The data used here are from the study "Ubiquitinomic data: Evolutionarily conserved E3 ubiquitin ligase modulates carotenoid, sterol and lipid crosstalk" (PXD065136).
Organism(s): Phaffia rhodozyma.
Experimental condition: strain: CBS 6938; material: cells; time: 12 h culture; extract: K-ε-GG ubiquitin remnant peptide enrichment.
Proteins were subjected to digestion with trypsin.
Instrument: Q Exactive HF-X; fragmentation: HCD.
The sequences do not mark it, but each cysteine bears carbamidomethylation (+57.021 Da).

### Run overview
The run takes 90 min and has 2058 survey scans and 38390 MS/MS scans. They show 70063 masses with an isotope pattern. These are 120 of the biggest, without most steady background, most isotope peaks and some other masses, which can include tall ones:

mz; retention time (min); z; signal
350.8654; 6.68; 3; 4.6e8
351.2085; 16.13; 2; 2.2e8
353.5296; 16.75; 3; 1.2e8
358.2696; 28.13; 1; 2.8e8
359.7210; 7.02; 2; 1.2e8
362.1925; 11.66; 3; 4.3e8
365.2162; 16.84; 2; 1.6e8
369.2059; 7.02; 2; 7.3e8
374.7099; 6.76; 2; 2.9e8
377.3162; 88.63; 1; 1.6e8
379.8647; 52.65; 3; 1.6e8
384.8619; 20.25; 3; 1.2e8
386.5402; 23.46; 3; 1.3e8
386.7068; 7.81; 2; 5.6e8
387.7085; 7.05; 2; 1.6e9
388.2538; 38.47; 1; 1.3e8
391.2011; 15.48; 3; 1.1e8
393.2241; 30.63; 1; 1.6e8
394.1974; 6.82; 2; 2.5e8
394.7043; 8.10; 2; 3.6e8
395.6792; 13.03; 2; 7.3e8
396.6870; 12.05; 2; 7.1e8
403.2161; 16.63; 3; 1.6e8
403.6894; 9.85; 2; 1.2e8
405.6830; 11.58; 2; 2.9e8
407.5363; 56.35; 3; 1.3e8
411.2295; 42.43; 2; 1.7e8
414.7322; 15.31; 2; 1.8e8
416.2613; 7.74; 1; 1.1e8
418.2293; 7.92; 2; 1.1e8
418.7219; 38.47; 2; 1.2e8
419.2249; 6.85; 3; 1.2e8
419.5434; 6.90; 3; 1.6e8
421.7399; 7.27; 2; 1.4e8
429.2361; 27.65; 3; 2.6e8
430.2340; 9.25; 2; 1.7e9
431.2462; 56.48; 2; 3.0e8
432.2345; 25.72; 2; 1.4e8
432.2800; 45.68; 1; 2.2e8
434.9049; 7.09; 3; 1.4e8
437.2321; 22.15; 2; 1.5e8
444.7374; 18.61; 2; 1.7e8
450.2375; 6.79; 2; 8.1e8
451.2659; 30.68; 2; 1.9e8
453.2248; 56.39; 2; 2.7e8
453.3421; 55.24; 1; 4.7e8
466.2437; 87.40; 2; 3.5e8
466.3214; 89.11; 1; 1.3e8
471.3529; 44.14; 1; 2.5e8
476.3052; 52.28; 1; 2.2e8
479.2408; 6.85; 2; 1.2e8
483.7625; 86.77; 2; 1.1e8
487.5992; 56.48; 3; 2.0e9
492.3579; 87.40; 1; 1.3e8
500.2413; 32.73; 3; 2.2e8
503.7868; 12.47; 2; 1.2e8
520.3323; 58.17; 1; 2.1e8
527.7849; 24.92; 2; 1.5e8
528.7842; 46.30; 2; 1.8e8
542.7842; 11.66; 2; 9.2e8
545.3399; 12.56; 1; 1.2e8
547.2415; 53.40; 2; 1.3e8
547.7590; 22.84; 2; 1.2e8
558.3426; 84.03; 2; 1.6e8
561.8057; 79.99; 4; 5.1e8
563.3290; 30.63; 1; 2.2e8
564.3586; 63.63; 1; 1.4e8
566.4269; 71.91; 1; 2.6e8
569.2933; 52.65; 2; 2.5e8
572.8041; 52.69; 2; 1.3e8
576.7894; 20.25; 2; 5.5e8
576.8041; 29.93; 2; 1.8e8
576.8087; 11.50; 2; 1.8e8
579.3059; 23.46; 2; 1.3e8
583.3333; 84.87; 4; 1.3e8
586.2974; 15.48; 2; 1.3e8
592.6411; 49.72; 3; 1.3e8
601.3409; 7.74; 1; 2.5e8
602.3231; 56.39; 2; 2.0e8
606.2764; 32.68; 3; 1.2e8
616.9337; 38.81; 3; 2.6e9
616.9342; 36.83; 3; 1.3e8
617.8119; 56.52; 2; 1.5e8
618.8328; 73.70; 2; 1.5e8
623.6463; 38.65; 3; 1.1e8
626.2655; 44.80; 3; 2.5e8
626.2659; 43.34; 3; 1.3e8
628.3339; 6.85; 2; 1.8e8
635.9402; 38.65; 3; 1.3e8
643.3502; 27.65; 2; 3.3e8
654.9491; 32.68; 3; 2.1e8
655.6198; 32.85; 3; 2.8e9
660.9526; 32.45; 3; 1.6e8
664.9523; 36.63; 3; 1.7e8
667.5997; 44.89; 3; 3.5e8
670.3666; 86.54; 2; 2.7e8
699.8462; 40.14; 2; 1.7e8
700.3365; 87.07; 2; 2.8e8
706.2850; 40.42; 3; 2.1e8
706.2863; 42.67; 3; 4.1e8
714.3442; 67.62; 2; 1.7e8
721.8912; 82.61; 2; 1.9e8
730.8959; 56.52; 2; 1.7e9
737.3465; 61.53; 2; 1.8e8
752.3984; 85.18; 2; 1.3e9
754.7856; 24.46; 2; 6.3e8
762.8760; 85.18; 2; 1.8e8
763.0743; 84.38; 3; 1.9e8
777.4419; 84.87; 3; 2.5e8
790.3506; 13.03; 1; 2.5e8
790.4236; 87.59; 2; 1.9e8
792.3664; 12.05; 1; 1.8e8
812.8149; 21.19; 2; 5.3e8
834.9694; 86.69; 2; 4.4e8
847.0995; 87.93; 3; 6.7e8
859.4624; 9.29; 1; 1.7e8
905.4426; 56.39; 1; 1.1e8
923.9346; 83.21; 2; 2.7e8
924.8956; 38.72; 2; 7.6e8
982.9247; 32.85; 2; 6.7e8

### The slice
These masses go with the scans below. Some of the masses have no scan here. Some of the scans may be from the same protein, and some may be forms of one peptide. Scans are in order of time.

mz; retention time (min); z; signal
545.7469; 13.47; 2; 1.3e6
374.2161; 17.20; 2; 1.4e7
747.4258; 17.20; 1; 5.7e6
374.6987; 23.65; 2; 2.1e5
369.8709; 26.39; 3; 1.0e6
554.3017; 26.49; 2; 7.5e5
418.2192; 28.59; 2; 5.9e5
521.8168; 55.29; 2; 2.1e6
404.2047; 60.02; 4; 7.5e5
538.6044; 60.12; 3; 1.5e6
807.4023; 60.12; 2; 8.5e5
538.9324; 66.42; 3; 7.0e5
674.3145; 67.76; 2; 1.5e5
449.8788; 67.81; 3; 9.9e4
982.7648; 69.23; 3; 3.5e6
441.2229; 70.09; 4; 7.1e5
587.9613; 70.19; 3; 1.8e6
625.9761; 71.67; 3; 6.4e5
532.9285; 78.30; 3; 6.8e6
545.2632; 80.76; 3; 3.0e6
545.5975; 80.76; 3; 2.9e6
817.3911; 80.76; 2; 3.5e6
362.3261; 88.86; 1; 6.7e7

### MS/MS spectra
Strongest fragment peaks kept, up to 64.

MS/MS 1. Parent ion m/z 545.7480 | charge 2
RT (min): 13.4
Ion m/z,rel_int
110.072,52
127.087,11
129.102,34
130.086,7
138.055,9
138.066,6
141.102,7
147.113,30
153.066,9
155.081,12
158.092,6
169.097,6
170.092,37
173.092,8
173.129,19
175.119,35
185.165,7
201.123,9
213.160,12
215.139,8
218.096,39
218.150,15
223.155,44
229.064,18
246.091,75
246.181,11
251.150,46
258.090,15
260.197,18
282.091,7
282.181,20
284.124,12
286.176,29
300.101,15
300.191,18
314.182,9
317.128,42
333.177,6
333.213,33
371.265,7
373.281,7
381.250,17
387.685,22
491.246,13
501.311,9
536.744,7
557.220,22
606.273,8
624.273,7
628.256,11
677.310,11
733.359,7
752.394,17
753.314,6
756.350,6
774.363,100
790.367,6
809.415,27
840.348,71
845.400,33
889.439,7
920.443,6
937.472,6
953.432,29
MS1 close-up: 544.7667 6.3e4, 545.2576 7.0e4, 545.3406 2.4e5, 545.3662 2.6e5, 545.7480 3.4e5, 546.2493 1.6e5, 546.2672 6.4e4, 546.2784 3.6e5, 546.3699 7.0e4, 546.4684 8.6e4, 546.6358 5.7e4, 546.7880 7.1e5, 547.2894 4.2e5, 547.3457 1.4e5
Assignment: NMAPADSADAK (confident, 99%)
From: Superoxide dismutase (A0A0F7SJJ7, Phaffia rhodozyma)
What each peak is:
129.102  y(1)-H2O
130.086  y(1)-NH3
147.113  y(1)
201.123  y(2)-NH3
218.096  a(2)
218.150  y(2)
229.064  b(2)-NH3
246.091  b(2)
284.124  PAD internal
300.101  b(3)-NH3
317.128  b(3)
333.177  y(3)
387.685  y(8)²⁺
491.246  y(5)
536.744  precursor-H2O²⁺
557.220  PADSAD internal
606.273  y(6)
677.310  y(7)
756.350  y(8)-H2O
774.363  y(8)
845.400  y(9)

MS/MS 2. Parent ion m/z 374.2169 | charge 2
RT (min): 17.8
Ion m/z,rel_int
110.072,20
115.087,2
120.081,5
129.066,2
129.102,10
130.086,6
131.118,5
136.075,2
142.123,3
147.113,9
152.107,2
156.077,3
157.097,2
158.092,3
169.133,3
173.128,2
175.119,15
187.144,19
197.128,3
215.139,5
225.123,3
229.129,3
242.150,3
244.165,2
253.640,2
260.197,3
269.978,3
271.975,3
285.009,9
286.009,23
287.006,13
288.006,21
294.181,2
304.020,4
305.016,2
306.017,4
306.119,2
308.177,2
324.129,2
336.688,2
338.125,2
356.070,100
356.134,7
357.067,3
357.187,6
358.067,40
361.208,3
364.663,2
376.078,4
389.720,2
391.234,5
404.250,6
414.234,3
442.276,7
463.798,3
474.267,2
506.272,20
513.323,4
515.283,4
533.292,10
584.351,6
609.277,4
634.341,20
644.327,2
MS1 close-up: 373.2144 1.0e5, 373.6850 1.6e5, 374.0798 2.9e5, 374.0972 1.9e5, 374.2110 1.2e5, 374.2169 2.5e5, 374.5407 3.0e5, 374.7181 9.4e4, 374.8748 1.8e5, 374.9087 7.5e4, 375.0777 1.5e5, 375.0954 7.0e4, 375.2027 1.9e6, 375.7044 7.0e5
Assignment: LTEGSLK (confident, 99%)
From: Superoxide dismutase (A0A0F7SJJ7, Phaffia rhodozyma)
What each peak is:
129.102  y(1)-H2O
130.086  y(1)-NH3
147.113  y(1)
187.144  a(2)
197.128  b(2)-H2O
215.139  b(2)
260.197  y(2)
404.250  y(4)
515.283  y(5)-H2O
533.292  y(5)
634.341  y(6)

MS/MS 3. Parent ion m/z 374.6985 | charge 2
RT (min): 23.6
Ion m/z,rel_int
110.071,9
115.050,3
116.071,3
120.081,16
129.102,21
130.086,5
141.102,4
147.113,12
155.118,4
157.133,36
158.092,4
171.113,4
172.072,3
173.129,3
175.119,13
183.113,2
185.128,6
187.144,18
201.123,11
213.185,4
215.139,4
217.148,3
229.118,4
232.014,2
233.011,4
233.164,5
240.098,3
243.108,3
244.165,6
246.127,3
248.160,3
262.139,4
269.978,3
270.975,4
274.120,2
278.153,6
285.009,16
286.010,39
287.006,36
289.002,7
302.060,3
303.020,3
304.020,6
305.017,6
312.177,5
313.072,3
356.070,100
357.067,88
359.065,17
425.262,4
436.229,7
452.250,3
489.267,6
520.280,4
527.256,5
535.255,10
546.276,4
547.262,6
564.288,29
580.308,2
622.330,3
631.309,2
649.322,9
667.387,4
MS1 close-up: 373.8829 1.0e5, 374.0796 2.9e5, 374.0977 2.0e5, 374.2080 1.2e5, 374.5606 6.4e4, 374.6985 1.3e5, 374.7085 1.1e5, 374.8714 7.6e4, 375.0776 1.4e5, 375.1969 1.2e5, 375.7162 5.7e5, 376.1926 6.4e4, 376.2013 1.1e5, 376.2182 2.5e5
Assignment: no reliable match

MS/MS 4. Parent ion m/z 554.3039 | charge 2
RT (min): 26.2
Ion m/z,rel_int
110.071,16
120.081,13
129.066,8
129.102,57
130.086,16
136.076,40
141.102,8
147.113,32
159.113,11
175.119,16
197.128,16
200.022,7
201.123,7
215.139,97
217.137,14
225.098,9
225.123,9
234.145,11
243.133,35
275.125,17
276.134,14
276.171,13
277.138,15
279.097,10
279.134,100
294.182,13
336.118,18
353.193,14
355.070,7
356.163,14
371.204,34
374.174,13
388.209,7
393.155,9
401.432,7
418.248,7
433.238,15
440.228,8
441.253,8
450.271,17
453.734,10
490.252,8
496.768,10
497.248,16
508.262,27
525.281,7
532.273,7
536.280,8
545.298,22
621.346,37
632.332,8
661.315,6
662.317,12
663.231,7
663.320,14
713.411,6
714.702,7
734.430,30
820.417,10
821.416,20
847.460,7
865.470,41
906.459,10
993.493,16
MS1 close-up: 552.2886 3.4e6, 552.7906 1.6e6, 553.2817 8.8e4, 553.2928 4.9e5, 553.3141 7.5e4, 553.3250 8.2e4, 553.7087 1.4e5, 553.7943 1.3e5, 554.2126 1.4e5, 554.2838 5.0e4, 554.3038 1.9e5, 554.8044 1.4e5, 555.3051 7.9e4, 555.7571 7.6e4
Assignment: EIMILHHSK (confident, 99%)
From: Superoxide dismutase (A0A0F7SJJ7, Phaffia rhodozyma)
What each peak is:
110.071  immonium H
129.102  y(1)-H2O
130.086  y(1)-NH3
147.113  y(1)
215.139  a(2)
225.098  HS internal
225.123  b(2)-H2O
234.145  y(2)
243.133  b(2)
275.125  HH internal
353.193  y(3)-H2O
356.163  b(3)-H2O
371.204  y(3)
374.174  b(3)
388.209  LHH internal
433.238  y(7)²⁺
490.252  y(4)-H2O
508.262  y(4)
545.298  precursor-H2O²⁺
621.346  y(5)
734.430  y(6)
847.460  y(7)-H2O
865.470  y(7)

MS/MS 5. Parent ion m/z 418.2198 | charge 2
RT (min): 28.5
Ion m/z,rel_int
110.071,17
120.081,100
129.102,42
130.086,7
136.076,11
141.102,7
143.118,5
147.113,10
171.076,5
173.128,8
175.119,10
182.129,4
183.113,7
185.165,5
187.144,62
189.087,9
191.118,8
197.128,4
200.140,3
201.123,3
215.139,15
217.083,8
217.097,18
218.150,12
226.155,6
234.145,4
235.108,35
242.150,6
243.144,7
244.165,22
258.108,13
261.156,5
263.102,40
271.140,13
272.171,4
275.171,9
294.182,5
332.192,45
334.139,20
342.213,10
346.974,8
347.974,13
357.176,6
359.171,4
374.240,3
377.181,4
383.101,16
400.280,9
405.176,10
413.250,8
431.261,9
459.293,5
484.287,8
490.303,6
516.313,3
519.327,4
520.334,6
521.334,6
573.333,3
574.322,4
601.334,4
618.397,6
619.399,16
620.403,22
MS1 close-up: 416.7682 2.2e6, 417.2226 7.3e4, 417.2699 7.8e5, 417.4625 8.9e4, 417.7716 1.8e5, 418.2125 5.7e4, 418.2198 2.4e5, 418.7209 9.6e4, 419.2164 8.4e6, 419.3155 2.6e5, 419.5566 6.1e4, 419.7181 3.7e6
Assignment: FDAAVK[+114.0429]A (tentative, 40%) / something else (tentative, 60%)
From: Superoxide dismutase (A0A0F7SJJ7, Phaffia rhodozyma), if the peptide is right
What each peak is:
120.081  immonium F
235.108  a(2)
242.150  AAV internal
258.108  DAA internal
263.102  b(2)
332.192  y(2)
334.139  b(3)
357.176  DAAV internal
377.181  a(4)
405.176  b(4)
413.250  y(3)-H2O
431.261  y(3)
484.287  y(4)-H2O
573.333  y(5)

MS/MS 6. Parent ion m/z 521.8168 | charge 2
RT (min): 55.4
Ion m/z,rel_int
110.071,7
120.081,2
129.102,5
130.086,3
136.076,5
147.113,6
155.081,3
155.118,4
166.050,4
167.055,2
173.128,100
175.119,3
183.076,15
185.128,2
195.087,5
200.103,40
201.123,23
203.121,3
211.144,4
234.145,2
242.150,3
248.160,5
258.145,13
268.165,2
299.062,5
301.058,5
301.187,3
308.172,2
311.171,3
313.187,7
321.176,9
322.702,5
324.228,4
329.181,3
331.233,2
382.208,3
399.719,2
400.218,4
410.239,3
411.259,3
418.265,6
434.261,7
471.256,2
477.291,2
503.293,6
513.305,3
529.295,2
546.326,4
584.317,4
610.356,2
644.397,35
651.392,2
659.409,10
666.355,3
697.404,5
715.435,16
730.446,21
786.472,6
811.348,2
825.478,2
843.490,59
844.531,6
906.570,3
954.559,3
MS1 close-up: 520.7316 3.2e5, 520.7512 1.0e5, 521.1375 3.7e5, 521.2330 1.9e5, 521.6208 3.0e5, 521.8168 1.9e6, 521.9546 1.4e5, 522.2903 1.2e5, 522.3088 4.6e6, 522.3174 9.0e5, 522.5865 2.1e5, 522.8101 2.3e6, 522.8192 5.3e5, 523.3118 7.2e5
Assignment: AQIALQSALK (confident, 99%)
From: Superoxide dismutase (A0A0F7SJJ7, Phaffia rhodozyma)
What each peak is:
129.102  y(1)-H2O
130.086  y(1)-NH3
147.113  y(1)
183.076  b(2)-NH3
200.103  b(2)
313.187  b(3)
331.233  y(3)
418.265  y(4)
477.291  y(9)-H2O²⁺
513.305  precursor-NH3²⁺
529.295  y(5)-NH3
546.326  y(5)
659.409  y(6)
730.446  y(7)
954.559  y(9)-NH3
Likely also present: SLGAAPLLSSK/2 at m/z 522.31, with b(2) 201.123, y(2) 234.145, b(3) 258.145, y(3) 321.176, b(4) 329.181, b(5) 400.218, y(4) 434.261, b(7) 610.356, y(6) 644.397, y(7) 715.435, y(8) 786.472, y(9) 843.490

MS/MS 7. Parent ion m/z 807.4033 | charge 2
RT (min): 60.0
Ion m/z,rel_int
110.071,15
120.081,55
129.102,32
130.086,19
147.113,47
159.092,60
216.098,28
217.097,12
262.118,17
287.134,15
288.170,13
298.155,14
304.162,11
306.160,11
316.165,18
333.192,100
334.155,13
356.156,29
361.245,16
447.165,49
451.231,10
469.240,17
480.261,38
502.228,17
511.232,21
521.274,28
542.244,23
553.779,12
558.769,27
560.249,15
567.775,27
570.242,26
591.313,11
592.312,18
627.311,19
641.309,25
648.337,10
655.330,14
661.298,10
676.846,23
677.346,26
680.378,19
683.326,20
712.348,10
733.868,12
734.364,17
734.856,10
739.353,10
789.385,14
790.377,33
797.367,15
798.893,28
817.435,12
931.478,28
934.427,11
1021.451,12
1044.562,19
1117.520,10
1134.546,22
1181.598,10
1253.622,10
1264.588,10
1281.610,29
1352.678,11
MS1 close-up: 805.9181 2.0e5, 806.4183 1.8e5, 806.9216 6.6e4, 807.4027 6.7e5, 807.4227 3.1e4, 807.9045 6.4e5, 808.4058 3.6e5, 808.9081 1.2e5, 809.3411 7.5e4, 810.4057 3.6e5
Assignment: FNGGGHINHSLFWK (confident, 99%)
From: Superoxide dismutase (A0A0F7SJJ7, Phaffia rhodozyma)
What each peak is:
110.071  immonium H
120.081  immonium F
129.102  y(1)-H2O
130.086  y(1)-NH3
147.113  y(1)
159.092  immonium W
262.118  b(2)
306.160  FW-CO internal
316.165  y(2)-NH3
333.192  y(2)
334.155  FW internal
480.261  y(3)
502.228  b(10)-H2O²⁺
511.232  b(10)²⁺
542.244  a(6)
558.769  b(11)-H2O²⁺
567.775  b(11)²⁺
570.242  b(6)
591.313  y(9)²⁺
641.309  b(12)²⁺
648.337  y(11)²⁺
655.330  a(7)
676.846  y(12)²⁺
677.346  y(12)²⁺ iso1
680.378  y(5)
683.326  b(7)
733.868  y(13)²⁺
734.364  y(13)²⁺ iso1
797.367  b(8)
798.893  precursor-NH3²⁺
817.435  y(6)
931.478  y(7)
934.427  b(9)
1021.451  b(10)
1044.562  y(8)
1117.520  b(11)-NH3
1134.546  b(11)
1253.622  a(12)
1264.588  b(12)-NH3
1281.610  b(12)
1352.678  y(12)

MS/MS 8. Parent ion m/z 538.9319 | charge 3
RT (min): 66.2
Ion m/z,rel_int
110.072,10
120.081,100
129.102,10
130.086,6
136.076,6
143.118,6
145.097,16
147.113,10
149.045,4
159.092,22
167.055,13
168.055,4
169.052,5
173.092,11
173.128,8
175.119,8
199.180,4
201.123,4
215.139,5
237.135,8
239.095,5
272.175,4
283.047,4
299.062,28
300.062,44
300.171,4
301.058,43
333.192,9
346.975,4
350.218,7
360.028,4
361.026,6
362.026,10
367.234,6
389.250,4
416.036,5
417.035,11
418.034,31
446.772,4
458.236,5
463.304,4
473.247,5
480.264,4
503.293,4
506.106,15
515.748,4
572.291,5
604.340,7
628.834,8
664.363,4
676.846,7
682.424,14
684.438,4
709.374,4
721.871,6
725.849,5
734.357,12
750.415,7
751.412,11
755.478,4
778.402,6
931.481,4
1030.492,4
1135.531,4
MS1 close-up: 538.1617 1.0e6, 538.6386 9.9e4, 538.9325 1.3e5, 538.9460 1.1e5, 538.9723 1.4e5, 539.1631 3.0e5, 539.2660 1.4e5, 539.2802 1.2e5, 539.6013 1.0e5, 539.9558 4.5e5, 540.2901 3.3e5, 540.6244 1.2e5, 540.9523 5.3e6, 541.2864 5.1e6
Against scan 7, this peptide measures about 0.98 Da heavier. The peaks in common include scan 7's y(1), y(2), y(3), y(7) and y(12)²⁺. Moved by the same mass, divided by the ion's charge: scan 7's b(11) to 1135.531, y(13)²⁺ to 734.357.
Assignment: FN[+0.9840]GGGHINHSLFWK (leaning, 75%) / something else (doubtful, 25%)
From: Superoxide dismutase (A0A0F7SJJ7, Phaffia rhodozyma), if the peptide is right
What each peak is:
110.072  immonium H
120.081  immonium F
129.102  y(1)-H2O
130.086  y(1)-NH3
147.113  y(1)
159.092  immonium W
333.192  y(2)
480.264  y(3)
676.846  y(12)²⁺
734.357  y(13)²⁺
931.481  y(7)
1135.531  b(11)

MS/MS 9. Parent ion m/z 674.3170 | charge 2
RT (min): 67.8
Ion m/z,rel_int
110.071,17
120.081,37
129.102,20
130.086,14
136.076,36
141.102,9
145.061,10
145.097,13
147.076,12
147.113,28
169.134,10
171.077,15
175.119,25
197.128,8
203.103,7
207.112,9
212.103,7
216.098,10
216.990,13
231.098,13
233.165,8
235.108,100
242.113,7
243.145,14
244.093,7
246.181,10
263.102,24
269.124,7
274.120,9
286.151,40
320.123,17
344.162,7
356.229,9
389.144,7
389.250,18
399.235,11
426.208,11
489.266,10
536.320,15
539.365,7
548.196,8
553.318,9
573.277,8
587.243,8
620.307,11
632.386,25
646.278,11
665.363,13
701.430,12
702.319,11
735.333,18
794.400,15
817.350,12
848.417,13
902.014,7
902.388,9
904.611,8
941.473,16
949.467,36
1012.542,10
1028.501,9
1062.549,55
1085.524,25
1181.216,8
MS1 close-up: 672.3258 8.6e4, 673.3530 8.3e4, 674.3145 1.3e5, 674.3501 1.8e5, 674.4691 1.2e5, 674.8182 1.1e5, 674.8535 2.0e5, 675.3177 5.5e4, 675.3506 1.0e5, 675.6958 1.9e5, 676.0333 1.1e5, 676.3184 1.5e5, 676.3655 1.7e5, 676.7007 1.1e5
Assignment: DFGSFEEFK[+114.0429]K (confident, 99%)
From: Superoxide dismutase (A0A0F7SJJ7, Phaffia rhodozyma)
What each peak is:
120.081  immonium F
129.102  y(1)-H2O
130.086  y(1)-NH3
147.113  y(1)
235.108  a(2)
263.102  b(2)
320.123  b(3)
389.144  b(4)-H2O
389.250  y(2)
536.320  y(3)
665.363  y(4)
794.400  y(5)
941.473  y(6)
1028.501  y(7)
1085.524  y(8)

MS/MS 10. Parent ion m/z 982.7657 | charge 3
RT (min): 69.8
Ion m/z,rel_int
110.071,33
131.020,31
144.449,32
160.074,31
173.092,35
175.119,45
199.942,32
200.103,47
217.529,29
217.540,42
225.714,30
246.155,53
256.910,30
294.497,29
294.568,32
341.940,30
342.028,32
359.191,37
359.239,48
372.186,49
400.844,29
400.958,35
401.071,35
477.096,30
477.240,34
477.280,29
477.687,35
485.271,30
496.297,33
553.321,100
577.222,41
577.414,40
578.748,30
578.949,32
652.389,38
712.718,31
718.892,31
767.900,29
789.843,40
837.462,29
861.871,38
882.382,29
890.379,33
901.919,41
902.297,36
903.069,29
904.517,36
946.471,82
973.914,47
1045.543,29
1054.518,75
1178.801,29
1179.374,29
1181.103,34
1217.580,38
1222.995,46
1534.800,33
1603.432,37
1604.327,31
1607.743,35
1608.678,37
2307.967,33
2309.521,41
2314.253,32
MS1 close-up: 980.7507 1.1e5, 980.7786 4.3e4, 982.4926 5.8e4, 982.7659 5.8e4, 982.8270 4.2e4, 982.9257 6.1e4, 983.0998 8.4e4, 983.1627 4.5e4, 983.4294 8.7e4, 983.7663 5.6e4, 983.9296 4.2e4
Assignment: no confident match

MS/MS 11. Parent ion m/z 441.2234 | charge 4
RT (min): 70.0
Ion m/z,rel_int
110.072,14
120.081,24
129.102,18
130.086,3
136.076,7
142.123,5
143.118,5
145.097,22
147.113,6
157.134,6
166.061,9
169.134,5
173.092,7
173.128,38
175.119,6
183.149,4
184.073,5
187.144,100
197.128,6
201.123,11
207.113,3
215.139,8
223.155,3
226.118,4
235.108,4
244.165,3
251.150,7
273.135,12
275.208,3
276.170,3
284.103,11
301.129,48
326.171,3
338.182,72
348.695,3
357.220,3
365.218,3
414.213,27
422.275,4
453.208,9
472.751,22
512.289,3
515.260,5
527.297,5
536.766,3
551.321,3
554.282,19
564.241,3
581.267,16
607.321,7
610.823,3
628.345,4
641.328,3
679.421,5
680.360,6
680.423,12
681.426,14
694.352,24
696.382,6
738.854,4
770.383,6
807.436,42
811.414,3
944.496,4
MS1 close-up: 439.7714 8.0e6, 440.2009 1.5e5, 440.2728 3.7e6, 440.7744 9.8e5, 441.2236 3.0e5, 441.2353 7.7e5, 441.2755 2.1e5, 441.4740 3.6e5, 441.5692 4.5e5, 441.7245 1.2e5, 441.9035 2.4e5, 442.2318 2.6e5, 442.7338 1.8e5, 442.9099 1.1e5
Assignment: TAIDKDFGSFEEFKK (confident, 99%)
From: Superoxide dismutase (A0A0F7SJJ7, Phaffia rhodozyma)
What each peak is:
120.081  immonium F
129.102  y(1)-H2O
130.086  y(1)-NH3
145.097  a(2)
147.113  y(1)
173.092  b(2)
275.208  y(2)
414.213  y(6)²⁺
422.275  y(3)
551.321  y(4)
554.282  y(14)³⁺
680.360  y(5)
738.854  y(12)²⁺
Likely also present: TIYHLLQDYR/3 at m/z 441.24, with y(1) 175.119, b(2) 215.139, y(2) 338.182, y(3) 453.208, b(4) 515.260, y(4) 581.267, b(5) 628.345, y(5) 694.352, y(6) 807.436, y(7) 944.496

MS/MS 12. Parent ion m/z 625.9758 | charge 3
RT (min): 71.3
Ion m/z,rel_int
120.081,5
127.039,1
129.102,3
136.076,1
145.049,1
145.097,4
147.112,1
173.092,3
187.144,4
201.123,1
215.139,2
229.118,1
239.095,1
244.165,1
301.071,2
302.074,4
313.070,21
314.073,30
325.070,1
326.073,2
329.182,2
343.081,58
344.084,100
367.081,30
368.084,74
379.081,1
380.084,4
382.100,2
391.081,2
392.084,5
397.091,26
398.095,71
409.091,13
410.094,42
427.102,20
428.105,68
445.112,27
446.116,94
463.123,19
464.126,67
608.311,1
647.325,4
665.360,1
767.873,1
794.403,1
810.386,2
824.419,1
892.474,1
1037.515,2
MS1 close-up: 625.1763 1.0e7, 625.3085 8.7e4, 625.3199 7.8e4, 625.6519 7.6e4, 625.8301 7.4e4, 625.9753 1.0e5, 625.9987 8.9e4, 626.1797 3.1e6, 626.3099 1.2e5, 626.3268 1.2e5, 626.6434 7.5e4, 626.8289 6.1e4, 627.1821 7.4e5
Relative to scan 11, the neutral mass is about 114.04 Da heavier. Recurring here: that scan's b(2) and y(1). Moved by the same mass: that scan's y(4) to 665.360, y(5) to 794.403.
Assignment: TAIDKDFGSFEEFK[+114.0429]K (leaning, 75%) / TAIDKDFGSFEEFKK[+114.0429] (doubtful, 15%)
From: Superoxide dismutase (A0A0F7SJJ7, Phaffia rhodozyma)
What each peak is under the best match:
120.081  immonium F
129.102  y(1)-H2O
145.097  a(2)
147.112  y(1)
173.092  b(2)
665.360  y(4)
794.403  y(5)

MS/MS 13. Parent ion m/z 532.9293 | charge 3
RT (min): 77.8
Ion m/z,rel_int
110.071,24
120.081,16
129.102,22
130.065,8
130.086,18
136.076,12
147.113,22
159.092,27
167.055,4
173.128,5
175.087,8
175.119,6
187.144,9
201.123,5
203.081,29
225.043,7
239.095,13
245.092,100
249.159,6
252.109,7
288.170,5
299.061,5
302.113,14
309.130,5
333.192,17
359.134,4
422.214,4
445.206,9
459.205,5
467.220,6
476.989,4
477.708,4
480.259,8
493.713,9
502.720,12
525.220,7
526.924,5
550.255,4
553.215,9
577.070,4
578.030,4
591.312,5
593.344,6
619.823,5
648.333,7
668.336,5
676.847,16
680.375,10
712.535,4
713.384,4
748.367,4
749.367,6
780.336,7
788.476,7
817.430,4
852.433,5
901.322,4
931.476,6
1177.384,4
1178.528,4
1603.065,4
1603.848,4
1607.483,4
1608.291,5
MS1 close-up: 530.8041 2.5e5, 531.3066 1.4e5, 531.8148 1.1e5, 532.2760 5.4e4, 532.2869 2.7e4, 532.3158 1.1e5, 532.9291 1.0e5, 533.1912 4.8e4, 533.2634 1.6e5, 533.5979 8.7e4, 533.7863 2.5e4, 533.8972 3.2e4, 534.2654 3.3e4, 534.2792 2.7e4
Relative to scan 7, the neutral mass is about 17.03 Da lighter. The peaks in common include scan 7's y(2), y(3), y(5), y(6), y(7), y(9)²⁺, y(11)²⁺ and y(12)²⁺. Moved by the same mass, divided by the ion's charge: that scan's b(2) to 245.092, b(6) to 553.215, b(8) to 780.336, b(10)²⁺ to 502.720.
Assignment: FN[-17.0265]GGGHINHSLFWK (leaning, 75%) / something else (doubtful, 25%)
From: Superoxide dismutase (A0A0F7SJJ7, Phaffia rhodozyma), if the peptide is right
What each peak is:
110.071  immonium H
120.081  immonium F
129.102  y(1)-H2O
130.086  y(1)-NH3
147.113  y(1)
159.092  immonium W
173.128  SL-CO internal
201.123  SL internal
245.092  b(2)
252.109  NH internal
302.113  b(3)
309.130  GGGH internal
333.192  y(2)
359.134  b(4)
422.214  GHIN internal
459.205  b(9)²⁺
480.259  y(3)
493.713  b(10)-H2O²⁺
502.720  b(10)²⁺
525.220  a(6)
526.924  precursor-H2O³⁺
550.255  b(11)-H2O²⁺
553.215  b(6)
591.312  y(9)²⁺
593.344  y(4)
619.823  y(10)²⁺
648.333  y(11)²⁺
668.336  y(12)-NH3²⁺
676.847  y(12)²⁺
680.375  y(5)
780.336  b(8)
817.430  y(6)
931.476  y(7)

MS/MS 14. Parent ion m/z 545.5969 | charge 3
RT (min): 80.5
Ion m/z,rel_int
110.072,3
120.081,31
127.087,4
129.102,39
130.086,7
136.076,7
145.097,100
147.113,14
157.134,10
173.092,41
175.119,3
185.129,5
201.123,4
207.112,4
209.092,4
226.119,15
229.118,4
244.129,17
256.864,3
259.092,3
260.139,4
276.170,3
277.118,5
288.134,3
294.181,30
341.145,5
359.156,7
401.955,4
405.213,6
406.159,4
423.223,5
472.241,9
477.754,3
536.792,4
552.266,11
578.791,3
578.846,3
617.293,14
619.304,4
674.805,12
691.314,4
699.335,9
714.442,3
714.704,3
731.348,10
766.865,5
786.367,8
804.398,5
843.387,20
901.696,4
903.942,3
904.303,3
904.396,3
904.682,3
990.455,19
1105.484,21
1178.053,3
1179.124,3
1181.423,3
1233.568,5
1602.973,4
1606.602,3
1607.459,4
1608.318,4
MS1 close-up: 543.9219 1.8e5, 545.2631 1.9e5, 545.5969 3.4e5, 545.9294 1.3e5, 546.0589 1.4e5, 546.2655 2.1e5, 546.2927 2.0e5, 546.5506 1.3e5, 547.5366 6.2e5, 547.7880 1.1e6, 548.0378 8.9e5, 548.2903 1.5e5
Assignment: TAIDKDFGSFEEFK selected as M+1 (confident, 99%)
From: Superoxide dismutase (A0A0F7SJJ7, Phaffia rhodozyma)
What each peak is:
120.081  immonium F
129.102  y(1)-H2O
130.086  y(1)-NH3
145.097  a(2)
147.113  y(1)
157.134  AI-CO internal
173.092  b(2)
185.129  AI internal
201.123  ID-CO internal
229.118  ID internal
244.129  DK internal
259.092  EE internal
276.170  y(2)-H2O
277.118  FE internal
294.181  y(2)
359.156  DKD internal
405.213  y(3)-H2O
406.159  FEE internal
423.223  y(3)
472.241  IDKD internal
552.266  y(4)
617.293  y(10)²⁺
674.805  y(11)²⁺
699.335  y(5)
731.348  y(12)²⁺
766.865  y(13)²⁺
786.367  y(6)
843.387  y(7)
990.455  y(8)
1105.484  y(9)
1233.568  y(10)

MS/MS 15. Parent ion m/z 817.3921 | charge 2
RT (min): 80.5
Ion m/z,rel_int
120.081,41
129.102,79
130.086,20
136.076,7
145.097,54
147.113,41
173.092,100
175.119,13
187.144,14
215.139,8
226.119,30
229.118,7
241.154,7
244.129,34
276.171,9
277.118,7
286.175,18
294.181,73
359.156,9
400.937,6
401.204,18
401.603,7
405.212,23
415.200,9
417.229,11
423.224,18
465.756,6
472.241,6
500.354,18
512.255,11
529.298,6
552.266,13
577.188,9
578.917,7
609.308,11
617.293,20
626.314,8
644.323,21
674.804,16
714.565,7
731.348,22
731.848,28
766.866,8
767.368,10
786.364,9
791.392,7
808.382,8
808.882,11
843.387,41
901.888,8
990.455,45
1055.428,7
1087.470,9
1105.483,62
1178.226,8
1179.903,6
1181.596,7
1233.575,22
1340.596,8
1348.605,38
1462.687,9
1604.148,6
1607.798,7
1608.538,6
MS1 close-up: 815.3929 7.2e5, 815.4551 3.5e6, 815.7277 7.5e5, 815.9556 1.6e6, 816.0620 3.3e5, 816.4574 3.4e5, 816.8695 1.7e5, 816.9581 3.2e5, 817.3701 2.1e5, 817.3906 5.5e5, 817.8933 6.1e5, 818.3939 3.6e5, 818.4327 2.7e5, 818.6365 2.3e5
Compared with scan 11, this peptide measures about 128.09 Da lighter. Shared peaks include scan 11's b(2) and y(1). Moved by the same mass, divided by the ion's charge: that scan's y(3) to 294.181 (y(2) here), y(4) to 423.224 (y(3) here), y(5) to 552.266 (y(4) here), y(12)²⁺ to 674.804 (y(11)²⁺ here).
Assignment: TAIDKDFGSFEEFK (confident, 99%)
From: Superoxide dismutase (A0A0F7SJJ7, Phaffia rhodozyma)
What each peak is:
120.081  immonium F
129.102  y(1)-H2O
130.086  y(1)-NH3
145.097  a(2)
147.113  y(1)
173.092  b(2)
229.118  ID internal
244.129  DK internal
276.171  y(2)-H2O
277.118  FE internal
286.175  b(3)
294.181  y(2)
359.156  DKD internal
401.204  b(4)
405.212  y(3)-H2O
423.224  y(3)
472.241  IDKD internal
529.298  b(5)
552.266  y(4)
617.293  y(10)²⁺
626.314  b(6)-H2O
644.323  b(6)
674.804  y(11)²⁺
731.348  y(12)²⁺
731.848  y(12)²⁺ iso1
766.866  y(13)²⁺
767.368  y(13)²⁺ iso1
786.364  y(6)
791.392  b(7)
808.382  precursor-H2O²⁺
808.882  precursor-NH3²⁺
843.387  y(7)
990.455  y(8)
1087.470  y(9)-H2O
1105.483  y(9)
1233.575  y(10)
1340.596  b(12)
1348.605  y(11)

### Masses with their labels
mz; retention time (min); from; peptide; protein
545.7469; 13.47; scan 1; NMAPADSADAK; Superoxide dismutase (A0A0F7SJJ7)
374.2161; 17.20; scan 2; LTEGSLK; Superoxide dismutase (A0A0F7SJJ7)
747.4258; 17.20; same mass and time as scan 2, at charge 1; LTEGSLK; Superoxide dismutase (A0A0F7SJJ7)
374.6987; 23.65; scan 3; no label; -
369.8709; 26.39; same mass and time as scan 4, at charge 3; EIMILHHSK; Superoxide dismutase (A0A0F7SJJ7)
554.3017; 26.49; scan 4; EIMILHHSK; Superoxide dismutase (A0A0F7SJJ7)
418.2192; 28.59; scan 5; FDAAVK[+114.0429]A (only a guess); Superoxide dismutase (A0A0F7SJJ7), if the peptide is right
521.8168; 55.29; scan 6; AQIALQSALK; Superoxide dismutase (A0A0F7SJJ7)
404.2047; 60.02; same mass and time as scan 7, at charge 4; FNGGGHINHSLFWK; Superoxide dismutase (A0A0F7SJJ7)
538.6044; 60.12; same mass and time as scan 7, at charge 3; FNGGGHINHSLFWK; Superoxide dismutase (A0A0F7SJJ7)
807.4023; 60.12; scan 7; FNGGGHINHSLFWK; Superoxide dismutase (A0A0F7SJJ7)
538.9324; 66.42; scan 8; FN[+0.9840]GGGHINHSLFWK (uncertain); Superoxide dismutase (A0A0F7SJJ7), if the peptide is right
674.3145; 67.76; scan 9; DFGSFEEFK[+114.0429]K; Superoxide dismutase (A0A0F7SJJ7)
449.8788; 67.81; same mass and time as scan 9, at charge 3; DFGSFEEFK[+114.0429]K; Superoxide dismutase (A0A0F7SJJ7)
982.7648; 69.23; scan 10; no label; -
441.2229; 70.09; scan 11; TAIDKDFGSFEEFKK; Superoxide dismutase (A0A0F7SJJ7)
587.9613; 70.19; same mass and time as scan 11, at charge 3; TAIDKDFGSFEEFKK; Superoxide dismutase (A0A0F7SJJ7)
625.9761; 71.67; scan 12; TAIDKDFGSFEEFK[+114.0429]K (site uncertain); Superoxide dismutase (A0A0F7SJJ7)
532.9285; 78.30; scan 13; FN[-17.0265]GGGHINHSLFWK (uncertain); Superoxide dismutase (A0A0F7SJJ7), if the peptide is right
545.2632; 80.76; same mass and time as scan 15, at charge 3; TAIDKDFGSFEEFK; Superoxide dismutase (A0A0F7SJJ7)
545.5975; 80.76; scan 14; TAIDKDFGSFEEFK selected as M+1; Superoxide dismutase (A0A0F7SJJ7)
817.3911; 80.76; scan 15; TAIDKDFGSFEEFK; Superoxide dismutase (A0A0F7SJJ7)
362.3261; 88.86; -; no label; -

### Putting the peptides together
- Scans 1, 2, 4, 6, 7, 9, 11, 12, 14 and 15: 8 peptides of Superoxide dismutase (A0A0F7SJJ7, Phaffia rhodozyma). These scans cover residues 23-31 and 55-111 of its 198 residues. Scans 5, 8 and 13 may belong here too.